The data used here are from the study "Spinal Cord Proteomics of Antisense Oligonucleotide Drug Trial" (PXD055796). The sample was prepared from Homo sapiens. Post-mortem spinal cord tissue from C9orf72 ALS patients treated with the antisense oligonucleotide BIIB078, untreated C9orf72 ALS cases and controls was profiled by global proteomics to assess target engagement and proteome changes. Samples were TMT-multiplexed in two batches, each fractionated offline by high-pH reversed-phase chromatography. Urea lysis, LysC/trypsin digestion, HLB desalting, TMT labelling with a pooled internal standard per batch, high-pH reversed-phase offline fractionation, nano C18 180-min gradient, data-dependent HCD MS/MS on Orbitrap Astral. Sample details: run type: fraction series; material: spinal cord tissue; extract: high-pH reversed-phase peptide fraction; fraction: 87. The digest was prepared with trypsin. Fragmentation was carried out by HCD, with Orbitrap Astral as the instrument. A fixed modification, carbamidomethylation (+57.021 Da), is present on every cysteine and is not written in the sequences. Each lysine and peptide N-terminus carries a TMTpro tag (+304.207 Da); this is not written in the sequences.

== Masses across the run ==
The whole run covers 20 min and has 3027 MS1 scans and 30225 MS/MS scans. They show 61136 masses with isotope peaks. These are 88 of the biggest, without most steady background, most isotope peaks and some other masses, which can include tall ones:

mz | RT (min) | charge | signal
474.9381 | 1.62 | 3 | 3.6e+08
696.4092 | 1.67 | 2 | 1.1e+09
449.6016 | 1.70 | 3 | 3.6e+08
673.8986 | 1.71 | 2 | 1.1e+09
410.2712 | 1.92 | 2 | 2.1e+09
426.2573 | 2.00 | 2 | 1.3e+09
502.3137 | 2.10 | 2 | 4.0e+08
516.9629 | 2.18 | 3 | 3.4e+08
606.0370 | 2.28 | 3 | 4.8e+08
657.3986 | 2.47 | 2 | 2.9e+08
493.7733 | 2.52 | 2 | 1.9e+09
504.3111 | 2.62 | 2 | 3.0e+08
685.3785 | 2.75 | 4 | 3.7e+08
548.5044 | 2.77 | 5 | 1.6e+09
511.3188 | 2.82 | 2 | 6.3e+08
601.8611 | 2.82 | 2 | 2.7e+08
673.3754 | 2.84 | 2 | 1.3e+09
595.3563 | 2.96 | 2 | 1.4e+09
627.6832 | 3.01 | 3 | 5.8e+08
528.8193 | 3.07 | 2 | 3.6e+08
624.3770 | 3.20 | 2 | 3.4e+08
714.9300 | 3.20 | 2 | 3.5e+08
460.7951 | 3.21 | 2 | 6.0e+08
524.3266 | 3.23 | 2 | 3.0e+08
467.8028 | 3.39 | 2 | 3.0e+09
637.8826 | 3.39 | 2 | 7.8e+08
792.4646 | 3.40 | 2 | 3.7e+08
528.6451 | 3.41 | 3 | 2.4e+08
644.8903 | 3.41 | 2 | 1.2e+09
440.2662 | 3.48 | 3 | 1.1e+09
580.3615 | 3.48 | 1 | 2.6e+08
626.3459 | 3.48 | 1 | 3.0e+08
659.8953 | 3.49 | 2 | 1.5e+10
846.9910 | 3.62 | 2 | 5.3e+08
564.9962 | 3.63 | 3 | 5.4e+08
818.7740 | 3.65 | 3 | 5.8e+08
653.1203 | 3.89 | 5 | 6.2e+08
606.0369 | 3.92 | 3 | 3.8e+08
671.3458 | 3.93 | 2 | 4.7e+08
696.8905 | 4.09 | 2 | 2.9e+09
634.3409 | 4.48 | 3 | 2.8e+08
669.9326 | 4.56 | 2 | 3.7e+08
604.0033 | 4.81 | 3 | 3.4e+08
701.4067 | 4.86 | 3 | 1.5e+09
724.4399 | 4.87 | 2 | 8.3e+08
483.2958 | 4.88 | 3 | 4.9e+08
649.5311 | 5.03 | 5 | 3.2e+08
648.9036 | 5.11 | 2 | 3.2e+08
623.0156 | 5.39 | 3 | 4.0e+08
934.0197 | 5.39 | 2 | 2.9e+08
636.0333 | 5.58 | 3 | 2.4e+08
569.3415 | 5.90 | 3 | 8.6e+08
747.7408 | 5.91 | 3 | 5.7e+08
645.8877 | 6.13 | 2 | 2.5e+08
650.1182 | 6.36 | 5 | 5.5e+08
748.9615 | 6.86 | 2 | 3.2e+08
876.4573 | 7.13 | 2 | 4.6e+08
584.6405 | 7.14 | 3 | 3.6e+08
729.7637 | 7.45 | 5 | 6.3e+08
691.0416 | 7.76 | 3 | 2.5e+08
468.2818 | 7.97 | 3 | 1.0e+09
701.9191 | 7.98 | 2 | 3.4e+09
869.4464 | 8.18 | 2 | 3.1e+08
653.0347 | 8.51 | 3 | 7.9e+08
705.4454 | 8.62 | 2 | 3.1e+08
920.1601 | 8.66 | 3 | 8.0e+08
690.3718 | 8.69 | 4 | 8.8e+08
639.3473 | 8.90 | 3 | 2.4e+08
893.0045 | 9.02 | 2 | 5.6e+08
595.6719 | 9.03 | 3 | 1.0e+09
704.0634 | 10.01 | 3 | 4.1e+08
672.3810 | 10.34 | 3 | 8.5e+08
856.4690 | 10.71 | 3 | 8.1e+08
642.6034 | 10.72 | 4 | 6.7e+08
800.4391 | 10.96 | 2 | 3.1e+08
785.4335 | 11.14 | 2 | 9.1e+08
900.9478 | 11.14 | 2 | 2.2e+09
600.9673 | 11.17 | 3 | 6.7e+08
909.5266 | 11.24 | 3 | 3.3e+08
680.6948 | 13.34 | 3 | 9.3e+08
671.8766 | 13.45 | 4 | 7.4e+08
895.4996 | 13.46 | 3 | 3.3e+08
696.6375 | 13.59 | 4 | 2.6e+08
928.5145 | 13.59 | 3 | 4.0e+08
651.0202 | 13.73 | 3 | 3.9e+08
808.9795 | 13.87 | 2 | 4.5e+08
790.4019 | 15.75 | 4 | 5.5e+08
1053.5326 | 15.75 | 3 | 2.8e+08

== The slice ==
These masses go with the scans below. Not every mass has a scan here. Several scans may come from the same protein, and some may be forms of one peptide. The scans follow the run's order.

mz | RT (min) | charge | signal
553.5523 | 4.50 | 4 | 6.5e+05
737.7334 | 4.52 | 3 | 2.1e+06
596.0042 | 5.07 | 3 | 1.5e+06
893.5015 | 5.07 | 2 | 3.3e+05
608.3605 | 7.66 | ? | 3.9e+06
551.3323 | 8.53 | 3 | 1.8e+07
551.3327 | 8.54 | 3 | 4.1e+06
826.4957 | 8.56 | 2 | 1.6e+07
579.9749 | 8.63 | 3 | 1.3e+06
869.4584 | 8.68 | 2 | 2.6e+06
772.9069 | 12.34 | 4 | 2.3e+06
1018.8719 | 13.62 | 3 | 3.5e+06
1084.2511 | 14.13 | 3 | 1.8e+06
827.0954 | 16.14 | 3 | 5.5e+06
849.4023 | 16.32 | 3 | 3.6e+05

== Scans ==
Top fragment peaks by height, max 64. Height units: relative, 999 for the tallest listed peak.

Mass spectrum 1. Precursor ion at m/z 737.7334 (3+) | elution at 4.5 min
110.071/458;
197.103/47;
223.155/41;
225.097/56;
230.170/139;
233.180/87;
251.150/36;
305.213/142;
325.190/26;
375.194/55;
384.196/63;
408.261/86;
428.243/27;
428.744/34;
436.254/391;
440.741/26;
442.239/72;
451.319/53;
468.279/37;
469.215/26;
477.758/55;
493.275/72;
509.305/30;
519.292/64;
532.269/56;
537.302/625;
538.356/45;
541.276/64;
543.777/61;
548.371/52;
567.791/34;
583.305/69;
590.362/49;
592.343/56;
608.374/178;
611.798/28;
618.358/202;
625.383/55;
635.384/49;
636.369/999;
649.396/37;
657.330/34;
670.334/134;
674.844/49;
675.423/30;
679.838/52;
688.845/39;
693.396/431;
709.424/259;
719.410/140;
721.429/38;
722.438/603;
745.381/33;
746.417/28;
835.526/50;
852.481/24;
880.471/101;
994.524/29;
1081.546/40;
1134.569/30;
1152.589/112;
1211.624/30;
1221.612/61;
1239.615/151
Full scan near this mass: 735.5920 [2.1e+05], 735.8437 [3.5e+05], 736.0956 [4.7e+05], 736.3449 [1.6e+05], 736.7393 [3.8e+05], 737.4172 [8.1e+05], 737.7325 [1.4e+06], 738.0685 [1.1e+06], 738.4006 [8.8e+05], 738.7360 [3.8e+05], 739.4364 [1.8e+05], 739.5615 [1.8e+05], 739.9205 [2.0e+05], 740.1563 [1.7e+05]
Explained peaks: y(1) +K (451.319), y(2) +S (538.356), y(3) +S (625.383), y(4) +P (722.438), y(5) +I (835.526), b(1) +Y (468.279), b(2) +D (583.305), b(3) +S (670.334), b(5) +PI (880.471), b(6) +N (994.524), b(7) +S (1081.546), b(8) +A (1152.589), b(9) +S (1239.615), b(10)^2+ +H (688.845), b(11)^2+ +I (745.381), b(8)-H2O (1134.569), b(9)-H2O (1221.612), b(10)-H2O^2+ (679.838), a(5) (852.481), a(9) (1211.624), imm(H) (110.071), whole tag (305.213)
Likeliest peptide: YDSPINSASHIPSSK
Certainty: 0.99
Protein: Actin-binding LIM protein 1 (ABLIM1, O14639)

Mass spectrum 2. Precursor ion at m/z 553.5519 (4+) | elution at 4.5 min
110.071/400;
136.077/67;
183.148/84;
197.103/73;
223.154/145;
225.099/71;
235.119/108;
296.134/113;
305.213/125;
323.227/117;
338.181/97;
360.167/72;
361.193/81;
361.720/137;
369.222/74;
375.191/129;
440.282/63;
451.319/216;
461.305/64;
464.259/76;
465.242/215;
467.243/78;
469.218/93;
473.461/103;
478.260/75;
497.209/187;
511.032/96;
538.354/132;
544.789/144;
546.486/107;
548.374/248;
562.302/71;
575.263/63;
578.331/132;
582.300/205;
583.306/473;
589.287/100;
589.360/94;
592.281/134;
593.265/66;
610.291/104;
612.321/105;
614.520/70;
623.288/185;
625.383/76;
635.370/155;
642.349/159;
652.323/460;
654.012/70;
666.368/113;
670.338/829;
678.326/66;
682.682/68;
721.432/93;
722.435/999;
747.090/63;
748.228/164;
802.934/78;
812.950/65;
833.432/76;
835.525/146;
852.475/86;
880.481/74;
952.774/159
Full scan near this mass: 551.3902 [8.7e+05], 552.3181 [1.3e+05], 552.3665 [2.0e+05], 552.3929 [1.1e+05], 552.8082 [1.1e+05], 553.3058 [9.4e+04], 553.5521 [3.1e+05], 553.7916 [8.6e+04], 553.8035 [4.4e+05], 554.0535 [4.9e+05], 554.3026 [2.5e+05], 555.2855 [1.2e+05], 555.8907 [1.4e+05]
The same neutral mass as scan 1, in a different charge state and at about the same time. Shared peaks include that scan's b(2), b(3), b(5), y(1), y(2), y(3), y(4) and y(5).
Explained peaks: y(1) +K (451.319), y(2) +S (538.354), y(3) +S (625.383), y(4) +P (722.435), y(4)^2+ (361.720), y(5) +I (835.525), y(10)^2+ (666.368), b(2) +YD (583.306), b(3) +S (670.338), b(5) +PI (880.481), b(3)-H2O (652.323), a(1) (440.282), a(3) (642.349), a(5) (852.475), int. SH-CO (197.103), int. SH (225.099), int. ASH (296.134), int. SHI (338.181), imm(H) (110.071), imm(Y) (136.077), whole tag (305.213)
Likeliest peptide: YDSPINSASHIPSSK
Certainty: 0.99
Protein: Actin-binding LIM protein 1 (ABLIM1, O14639)

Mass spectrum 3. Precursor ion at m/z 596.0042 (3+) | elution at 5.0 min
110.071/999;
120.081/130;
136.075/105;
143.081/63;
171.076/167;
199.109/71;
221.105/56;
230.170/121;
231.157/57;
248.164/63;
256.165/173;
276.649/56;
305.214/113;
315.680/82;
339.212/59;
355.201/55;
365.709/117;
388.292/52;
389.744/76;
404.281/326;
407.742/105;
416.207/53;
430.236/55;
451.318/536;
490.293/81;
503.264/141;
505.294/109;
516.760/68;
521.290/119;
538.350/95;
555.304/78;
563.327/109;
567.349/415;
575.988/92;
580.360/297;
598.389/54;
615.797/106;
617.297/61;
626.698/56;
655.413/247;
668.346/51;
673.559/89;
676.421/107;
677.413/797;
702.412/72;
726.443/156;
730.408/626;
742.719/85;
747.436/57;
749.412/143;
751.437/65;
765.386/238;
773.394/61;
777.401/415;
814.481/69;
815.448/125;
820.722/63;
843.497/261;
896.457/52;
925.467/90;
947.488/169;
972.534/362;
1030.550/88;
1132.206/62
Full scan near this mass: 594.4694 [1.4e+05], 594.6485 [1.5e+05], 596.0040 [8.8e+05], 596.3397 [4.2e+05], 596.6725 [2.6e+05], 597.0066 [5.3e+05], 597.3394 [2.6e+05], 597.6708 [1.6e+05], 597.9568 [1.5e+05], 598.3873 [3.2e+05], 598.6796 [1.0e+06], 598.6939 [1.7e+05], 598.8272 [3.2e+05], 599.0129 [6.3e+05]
Explained peaks: y(1) +K (451.318), y(2) +E (580.360), y(3) +P (677.413), y(3)^2+ (339.212), y(4) +H (814.481), y(4)^2+ (407.742), b(1) +V (404.281), b(2) +Y (567.349), b(3) +Y (730.408), b(4) +L (843.497), b(5) +E (972.534), b(6)^2+ +H (555.304), b(8)^2+ +PE (668.346), y(2)-NH3 (563.327), a(3) (702.412), imm(H) (110.071), imm(Y) (136.075), whole tag (305.214)
Likeliest peptide: VYYLEHPEK
Certainty: 0.99
Protein: Hyaluronan and proteoglycan link protein 3 (HAPLN3, Q96S86)

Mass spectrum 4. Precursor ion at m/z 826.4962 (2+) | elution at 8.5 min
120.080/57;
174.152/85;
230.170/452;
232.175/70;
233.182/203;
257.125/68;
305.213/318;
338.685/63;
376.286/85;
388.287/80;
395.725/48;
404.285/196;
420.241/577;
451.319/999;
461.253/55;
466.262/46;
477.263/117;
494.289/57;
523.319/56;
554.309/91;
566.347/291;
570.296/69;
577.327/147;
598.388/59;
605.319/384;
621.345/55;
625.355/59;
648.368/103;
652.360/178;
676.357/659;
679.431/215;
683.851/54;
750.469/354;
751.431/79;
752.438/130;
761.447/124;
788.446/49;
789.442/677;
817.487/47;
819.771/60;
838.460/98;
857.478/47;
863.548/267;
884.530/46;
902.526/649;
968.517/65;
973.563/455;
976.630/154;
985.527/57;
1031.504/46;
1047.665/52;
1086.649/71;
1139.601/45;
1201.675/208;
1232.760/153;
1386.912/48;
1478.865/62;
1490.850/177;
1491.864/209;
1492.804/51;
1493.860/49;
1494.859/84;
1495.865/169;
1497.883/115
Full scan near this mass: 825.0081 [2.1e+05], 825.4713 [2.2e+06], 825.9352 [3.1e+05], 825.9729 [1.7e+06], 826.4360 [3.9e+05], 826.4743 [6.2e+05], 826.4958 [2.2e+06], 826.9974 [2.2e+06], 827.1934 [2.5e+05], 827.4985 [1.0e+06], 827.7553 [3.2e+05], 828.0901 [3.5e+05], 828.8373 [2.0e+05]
Explained peaks: y(1) +K (451.319), y(2) +D (566.347), y(3) +L (679.431), y(4) +A (750.469), y(5) +L (863.548), y(6) +L (976.630), y(7) +A (1047.665), y(9) +GQ (1232.760), b(1) +N[Deamidated] (420.241), b(2) +G (477.263), b(3) +Q (605.319), b(4) +A (676.357), b(5) +L (789.442), b(6) +L (902.526), b(7) +A (973.563), b(8) +L (1086.649), b(9) +D (1201.675), a(3) (577.327), a(4) (648.368), a(5) (761.447), precursor-H2O^2+ (817.487), int. GQA (257.125), whole tag (305.213)
Likeliest peptide: N[Deamidated]GQALLALDK
Certainty: 0.99
Protein: Actin-binding LIM protein 1 (ABLIM1, O14639)

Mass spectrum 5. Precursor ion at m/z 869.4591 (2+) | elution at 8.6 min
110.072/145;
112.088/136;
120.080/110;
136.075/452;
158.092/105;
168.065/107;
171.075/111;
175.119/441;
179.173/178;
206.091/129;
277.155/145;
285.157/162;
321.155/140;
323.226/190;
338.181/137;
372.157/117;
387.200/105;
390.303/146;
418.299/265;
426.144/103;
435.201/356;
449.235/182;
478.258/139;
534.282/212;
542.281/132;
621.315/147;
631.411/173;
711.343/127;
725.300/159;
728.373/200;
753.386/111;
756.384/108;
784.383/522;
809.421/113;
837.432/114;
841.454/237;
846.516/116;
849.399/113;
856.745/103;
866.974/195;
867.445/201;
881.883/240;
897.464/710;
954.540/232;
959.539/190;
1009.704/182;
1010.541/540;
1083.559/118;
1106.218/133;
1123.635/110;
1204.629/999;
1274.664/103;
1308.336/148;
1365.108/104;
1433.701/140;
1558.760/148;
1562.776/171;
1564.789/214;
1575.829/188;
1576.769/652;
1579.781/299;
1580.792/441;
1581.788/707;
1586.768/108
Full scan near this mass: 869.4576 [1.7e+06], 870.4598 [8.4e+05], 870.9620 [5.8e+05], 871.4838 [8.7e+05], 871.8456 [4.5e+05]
Explained peaks: y(1) +R (175.119), y(2) +Y (338.181), y(5) +LYN (728.373), y(6) +I (841.454), y(7) +I (954.540), y(9) +SY (1204.629), b(3) +GGD (534.282), b(4) +S (621.315), b(5) +Y (784.383), b(6) +I (897.464), b(7) +I (1010.541), b(8) +L (1123.635), y(1)-NH3 (158.092), y(2)-NH3 (321.155), y(3)-NH3 (435.201), y(5)-NH3 (711.343), a(5) (756.384), int. YI (277.155), imm(R-NH3) (112.088), imm(Y) (136.075)
Likeliest peptide: GGDSYIILYNYR
Certainty: 0.99
Protein: Gelsolin (GSN, P06396)

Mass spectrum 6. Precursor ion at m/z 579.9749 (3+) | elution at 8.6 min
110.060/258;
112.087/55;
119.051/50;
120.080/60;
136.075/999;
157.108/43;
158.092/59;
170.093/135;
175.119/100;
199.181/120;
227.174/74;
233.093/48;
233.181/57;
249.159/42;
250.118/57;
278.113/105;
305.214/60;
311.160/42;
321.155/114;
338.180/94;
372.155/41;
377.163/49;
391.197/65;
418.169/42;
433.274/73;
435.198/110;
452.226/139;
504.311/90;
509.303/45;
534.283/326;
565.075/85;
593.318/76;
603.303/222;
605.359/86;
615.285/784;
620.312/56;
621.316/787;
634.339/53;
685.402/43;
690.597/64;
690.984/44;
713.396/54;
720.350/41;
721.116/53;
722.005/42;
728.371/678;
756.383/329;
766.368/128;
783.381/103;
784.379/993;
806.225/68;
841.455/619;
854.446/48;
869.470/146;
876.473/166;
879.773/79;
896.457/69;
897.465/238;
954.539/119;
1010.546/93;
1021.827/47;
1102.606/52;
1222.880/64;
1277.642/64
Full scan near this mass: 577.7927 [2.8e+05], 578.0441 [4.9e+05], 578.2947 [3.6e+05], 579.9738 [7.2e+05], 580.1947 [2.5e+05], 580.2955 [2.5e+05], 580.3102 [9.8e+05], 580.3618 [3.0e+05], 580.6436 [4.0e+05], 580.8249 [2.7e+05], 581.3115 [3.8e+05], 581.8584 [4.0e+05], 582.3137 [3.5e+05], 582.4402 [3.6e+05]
Same neutral mass as scan 5, in a different charge state and at about the same time. The peaks in common include that scan's b(5), b(6), b(7), y(1), y(2), y(5), y(6) and y(7).
Explained peaks: y(1) +R (175.119), y(2) +Y (338.180), y(3) +N (452.226), y(4) +Y (615.285), y(5) +L (728.371), y(6) +I (841.455), y(7) +I (954.539), b(3) +GGD (534.283), b(4) +S (621.316), b(5) +Y (784.379), b(6) +I (897.465), b(7) +I (1010.546), y(1)-H2O (157.108), y(1)-NH3 (158.092), y(2)-NH3 (321.155), y(3)-NH3 (435.198), b(4)-H2O (603.303), b(5)-H2O (766.368), a(4) (593.318), a(5) (756.383), a(6) (869.470), int. II-CO (199.181), int. II (227.174), int. YN-CO (250.118), int. YN (278.113), int. LYN (391.197), imm(R-NH3) (112.087), imm(Y) (136.075), whole tag (305.214)
Likeliest peptide: GGDSYIILYNYR
Certainty: 0.99
Protein: Gelsolin (GSN, P06396)

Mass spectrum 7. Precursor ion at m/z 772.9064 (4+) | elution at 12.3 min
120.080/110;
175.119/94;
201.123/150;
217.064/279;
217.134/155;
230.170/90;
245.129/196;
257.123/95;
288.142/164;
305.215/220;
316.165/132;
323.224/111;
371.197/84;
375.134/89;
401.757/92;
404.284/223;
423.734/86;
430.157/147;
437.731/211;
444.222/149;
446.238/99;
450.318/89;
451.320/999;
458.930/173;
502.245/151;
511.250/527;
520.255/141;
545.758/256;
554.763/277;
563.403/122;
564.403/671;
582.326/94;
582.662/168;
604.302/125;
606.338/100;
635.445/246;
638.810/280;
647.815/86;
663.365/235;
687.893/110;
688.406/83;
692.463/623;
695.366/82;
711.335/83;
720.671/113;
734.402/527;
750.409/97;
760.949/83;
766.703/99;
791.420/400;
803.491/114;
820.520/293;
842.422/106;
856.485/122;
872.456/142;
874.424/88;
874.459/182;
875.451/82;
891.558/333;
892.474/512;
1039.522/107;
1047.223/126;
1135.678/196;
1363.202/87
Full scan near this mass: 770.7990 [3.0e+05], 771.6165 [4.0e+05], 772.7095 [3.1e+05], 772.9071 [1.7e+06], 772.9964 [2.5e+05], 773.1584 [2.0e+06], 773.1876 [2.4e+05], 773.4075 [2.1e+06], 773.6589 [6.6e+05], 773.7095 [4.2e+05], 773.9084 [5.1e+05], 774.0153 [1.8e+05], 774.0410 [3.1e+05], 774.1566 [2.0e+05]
Explained peaks: y(1) +K (451.320), y(2) +L (564.403), y(3) +A (635.445), y(4) +G (692.463), y(5) +Q (820.520), y(6) +A (891.558), y(8) +PF (1135.678), b(1) +V (404.284), b(3) +SN[Deamidated] (606.338), b(4) +G (663.365), b(5) +A (734.402), b(6) +G (791.420), b(7) +T (892.474), y(5)-NH3 (803.491), b(7)-H2O (874.459), b(7)-NH3 (875.451), int. SL (201.123), int. PF-CO (217.134), int. PF (245.129), int. AQG (257.123), int. PFA (316.165), int. ADEN (430.157), int. PFAQ (444.222), imm(F) (120.080), whole tag (305.215)
Likeliest peptide: VSN[Deamidated]GAGTM[Oxidation]SVSLVADENPFAQGALK
Certainty: 0.95
Protein: Gelsolin (GSN, P06396)

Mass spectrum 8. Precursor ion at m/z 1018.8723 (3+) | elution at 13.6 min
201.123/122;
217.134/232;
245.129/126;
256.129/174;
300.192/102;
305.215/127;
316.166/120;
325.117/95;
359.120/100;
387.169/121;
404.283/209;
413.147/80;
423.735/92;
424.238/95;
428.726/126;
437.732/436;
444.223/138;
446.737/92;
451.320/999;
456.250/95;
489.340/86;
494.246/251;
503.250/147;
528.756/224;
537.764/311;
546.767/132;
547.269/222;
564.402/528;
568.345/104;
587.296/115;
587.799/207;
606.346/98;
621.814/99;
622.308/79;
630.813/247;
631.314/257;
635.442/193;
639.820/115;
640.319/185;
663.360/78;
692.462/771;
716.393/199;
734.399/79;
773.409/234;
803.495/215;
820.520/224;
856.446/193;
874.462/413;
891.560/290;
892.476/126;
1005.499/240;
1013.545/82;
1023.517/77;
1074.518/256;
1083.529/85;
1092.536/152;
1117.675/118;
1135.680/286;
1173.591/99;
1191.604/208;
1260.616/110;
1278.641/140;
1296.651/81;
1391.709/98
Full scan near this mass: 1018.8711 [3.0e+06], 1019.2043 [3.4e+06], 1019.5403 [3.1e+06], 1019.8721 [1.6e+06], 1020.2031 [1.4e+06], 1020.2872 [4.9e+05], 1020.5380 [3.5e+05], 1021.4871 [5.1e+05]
Compared with scan 7, this peptide measures about 34.00 Da lighter. Recurring here: scan 7's b(1), y(1), y(2), y(3), y(4), y(5), y(6) and y(8).
Explained peaks: y(1) +K (451.320), y(2) +L (564.402), y(3) +A (635.442), y(4) +G (692.462), y(5) +Q (820.520), y(6) +A (891.560), y(8) +PF (1135.680), y(8)^2+ (568.345), b(1) +V (404.283), b(5) (716.393), b(6) +G (773.409), b(7) +T (874.462), b(8) +M (1005.499), b(9) +S (1092.536), b(10) +V (1191.604), b(11) +S (1278.641), b(12) +L (1391.709), y(5)-NH3 (803.495), b(7)-H2O (856.446), b(9)-H2O (1074.518), b(10)-H2O (1173.591), b(11)-H2O (1260.616), int. SL (201.123), int. PF-CO (217.134), int. PF (245.129), int. VSL (300.192), int. PFA (316.166), int. DEN (359.120), int. PFAQ (444.223), whole tag (305.215)
Likeliest peptide: VSN[Ammonia-loss]GAGTMSVSLVADENPFAQGALK
Certainty: 0.70
Protein: Gelsolin (GSN, P06396), if the peptide is right

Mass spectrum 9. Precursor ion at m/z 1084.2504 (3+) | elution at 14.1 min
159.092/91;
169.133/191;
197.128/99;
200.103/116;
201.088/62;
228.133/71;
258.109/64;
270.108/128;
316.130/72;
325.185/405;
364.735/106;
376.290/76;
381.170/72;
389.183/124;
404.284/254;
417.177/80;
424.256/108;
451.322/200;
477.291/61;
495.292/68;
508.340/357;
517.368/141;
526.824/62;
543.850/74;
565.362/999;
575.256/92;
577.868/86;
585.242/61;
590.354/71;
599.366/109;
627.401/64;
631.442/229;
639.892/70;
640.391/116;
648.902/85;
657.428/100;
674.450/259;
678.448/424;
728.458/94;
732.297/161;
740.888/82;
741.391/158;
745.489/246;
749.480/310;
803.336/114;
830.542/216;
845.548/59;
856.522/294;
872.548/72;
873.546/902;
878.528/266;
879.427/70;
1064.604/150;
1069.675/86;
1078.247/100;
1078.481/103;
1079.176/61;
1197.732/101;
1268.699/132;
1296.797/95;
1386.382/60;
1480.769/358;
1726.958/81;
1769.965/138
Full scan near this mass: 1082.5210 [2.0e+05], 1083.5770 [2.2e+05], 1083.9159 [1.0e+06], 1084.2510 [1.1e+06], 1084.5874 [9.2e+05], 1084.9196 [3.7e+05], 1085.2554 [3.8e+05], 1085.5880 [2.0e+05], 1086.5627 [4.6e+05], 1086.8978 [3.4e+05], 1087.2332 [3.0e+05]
Explained peaks: y(1) +K (451.322), y(2) +G (508.340), y(3) +G (565.362), y(4) +L (678.448), y(5) +A (749.480), y(6) +E (878.528), y(7) +W (1064.604), y(9) +GF (1268.699), y(11) +PD (1480.769), y(11)^2+ (740.888), b(1) +V (404.284), b(2) +L (517.368), b(5) +RAQ[Deamidated] (873.546), b(7) +PV (1069.675), b(8) +Q (1197.732), b(8)^2+ (599.366), b(9) +V (1296.797), b(9)^2+ (648.902), b(14) (1769.965), b(5)-NH3 (856.522), b(6)-NH3^2+ (477.291), b(7)-NH3^2+ (526.824), b(8)-H2O^2+ (590.354), b(9)-H2O^2+ (639.892), b(9)-NH3^2+ (640.391), a(1) (376.290), a(5) (845.548), precursor-NH3^3+ (1078.247), int. PV-CO (169.133), int. PV (197.128), int. AQ[Deamidated] (201.088), int. VQ (228.133), int. AEG (258.109), int. PDG (270.108), int. WE (316.130), int. PVQ (325.185), int. PDGF (417.177), int. PVQV (424.256), int. PVQVA (495.292), int. PDGFWE (732.297), imm(W) (159.092), y(11)^2+ isotope (741.391)
Likeliest peptide: VLRAQ[Deamidated]PVQVAEGSEPDGFWEALGGK with an M+1 precursor
Certainty: 0.90
Protein: Gelsolin (GSN, P06396)

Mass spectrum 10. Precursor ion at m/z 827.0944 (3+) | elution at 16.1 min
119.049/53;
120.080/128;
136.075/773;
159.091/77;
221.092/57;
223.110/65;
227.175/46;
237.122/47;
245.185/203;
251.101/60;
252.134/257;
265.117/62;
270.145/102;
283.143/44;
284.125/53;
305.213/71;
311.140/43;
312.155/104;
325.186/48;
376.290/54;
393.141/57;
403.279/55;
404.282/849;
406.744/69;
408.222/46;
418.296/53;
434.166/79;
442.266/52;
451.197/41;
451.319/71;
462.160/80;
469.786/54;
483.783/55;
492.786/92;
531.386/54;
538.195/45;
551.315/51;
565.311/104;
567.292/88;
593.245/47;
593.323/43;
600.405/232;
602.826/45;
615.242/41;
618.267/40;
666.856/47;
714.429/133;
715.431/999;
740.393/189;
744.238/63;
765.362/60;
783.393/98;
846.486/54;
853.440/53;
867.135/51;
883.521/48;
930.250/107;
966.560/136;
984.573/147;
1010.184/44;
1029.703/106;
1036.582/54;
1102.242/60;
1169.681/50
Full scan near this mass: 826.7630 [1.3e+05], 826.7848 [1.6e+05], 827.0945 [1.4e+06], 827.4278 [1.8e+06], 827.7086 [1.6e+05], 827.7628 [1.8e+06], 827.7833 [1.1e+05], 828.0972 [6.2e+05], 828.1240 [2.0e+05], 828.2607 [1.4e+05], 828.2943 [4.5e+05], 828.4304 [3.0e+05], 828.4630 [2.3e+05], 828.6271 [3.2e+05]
Explained peaks: y(2) +IL (245.185), b(1) +V (404.282), b(3) +PV (600.405), b(4) +D (715.431), b(6) +PA (883.521), b(7) +T (984.573), y(2)-H2O (227.175), b(7)-H2O (966.560), a(1) (376.290), int. YG (221.092), int. TY-CO (237.122), int. SY (251.101), int. PAT-H2O (252.134), int. TY (265.117), int. PAT (270.145), int. FY-CO (283.143), int. DPA (284.125), int. FY (311.140), int. PVD (312.155), int. YGGD (393.141), imm(F) (120.080), imm(Y) (136.075), whole tag (305.213)
Likeliest peptide: VPVDPATYGQFYGGDSYIIL
Certainty: 0.90
Protein: Gelsolin (GSN, P06396)

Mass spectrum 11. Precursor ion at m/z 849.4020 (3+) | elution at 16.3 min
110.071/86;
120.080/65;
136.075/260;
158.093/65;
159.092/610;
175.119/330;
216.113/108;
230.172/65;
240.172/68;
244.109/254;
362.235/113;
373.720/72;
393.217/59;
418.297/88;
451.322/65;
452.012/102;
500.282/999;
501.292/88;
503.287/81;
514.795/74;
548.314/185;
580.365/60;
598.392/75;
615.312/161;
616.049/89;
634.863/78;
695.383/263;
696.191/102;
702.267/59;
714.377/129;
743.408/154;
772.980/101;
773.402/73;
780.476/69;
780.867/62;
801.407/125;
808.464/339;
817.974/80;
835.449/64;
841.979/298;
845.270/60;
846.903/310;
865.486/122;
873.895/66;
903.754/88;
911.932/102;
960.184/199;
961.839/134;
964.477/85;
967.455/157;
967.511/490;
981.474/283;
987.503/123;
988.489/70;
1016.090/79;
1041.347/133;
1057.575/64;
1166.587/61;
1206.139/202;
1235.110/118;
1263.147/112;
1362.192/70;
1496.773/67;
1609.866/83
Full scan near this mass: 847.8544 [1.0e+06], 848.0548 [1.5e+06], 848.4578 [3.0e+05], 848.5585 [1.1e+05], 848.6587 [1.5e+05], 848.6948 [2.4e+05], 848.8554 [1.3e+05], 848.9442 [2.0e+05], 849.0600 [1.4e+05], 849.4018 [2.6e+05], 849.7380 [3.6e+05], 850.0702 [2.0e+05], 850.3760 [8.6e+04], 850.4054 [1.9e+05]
Explained peaks: y(1) +R (175.119), y(4) +PLD (500.282), y(5) +D (615.312), y(6) +V (714.377), y(7) +S (801.407), b(1) +G (362.235), b(2) +W (548.314), b(3) +F (695.383), b(4) +L (808.464), b(5) +G (865.486), b(7) +WD (1166.587), y(1)-NH3 (158.093), a(4) (780.476), int. GW-CO (216.113), int. GW (244.109), imm(F) (120.080), imm(Y) (136.075), imm(W) (159.092)
Likeliest peptide: GWFLGWDDDYWSVDPLDR
Certainty: 0.99
Protein: Gelsolin (GSN, P06396)

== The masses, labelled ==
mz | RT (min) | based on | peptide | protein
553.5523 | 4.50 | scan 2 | YDSPINSASHIPSSK | ABLIM1
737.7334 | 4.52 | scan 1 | YDSPINSASHIPSSK | ABLIM1
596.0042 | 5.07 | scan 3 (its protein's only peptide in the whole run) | VYYLEHPEK | HAPLN3 (rests on one peptide)
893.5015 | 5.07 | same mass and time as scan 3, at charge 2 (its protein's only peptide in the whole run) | VYYLEHPEK | HAPLN3 (rests on one peptide)
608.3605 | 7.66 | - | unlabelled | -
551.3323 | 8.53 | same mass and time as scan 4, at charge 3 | N[Deamidated]GQALLALDK | ABLIM1
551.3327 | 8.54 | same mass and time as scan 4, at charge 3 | N[Deamidated]GQALLALDK | ABLIM1
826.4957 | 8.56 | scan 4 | N[Deamidated]GQALLALDK | ABLIM1
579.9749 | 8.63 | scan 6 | GGDSYIILYNYR | GSN
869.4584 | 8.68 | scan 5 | GGDSYIILYNYR | GSN
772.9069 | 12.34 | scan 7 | VSN[Deamidated]GAGTM[Oxidation]SVSLVADENPFAQGALK | GSN
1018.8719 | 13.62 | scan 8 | VSN[Ammonia-loss]GAGTMSVSLVADENPFAQGALK (uncertain) | GSN, if the peptide is right
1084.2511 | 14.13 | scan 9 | VLRAQ[Deamidated]PVQVAEGSEPDGFWEALGGK with an M+1 precursor | GSN
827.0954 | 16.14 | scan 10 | VPVDPATYGQFYGGDSYIIL | GSN
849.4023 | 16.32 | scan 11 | GWFLGWDDDYWSVDPLDR | GSN

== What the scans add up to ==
- Scans 1, 2 and 4: 2 peptides of Actin-binding LIM protein 1 (ABLIM1, O14639). These scans cover residues 235-244 and 638-652 of its 778 residues.
- Scans 5, 6, 7, 9, 10 and 11: 5 peptides of Gelsolin (GSN, P06396). These scans cover residues 303-327, 458-481, 624-648 and 758-775 of its 782 residues. Scan 8 may belong here too.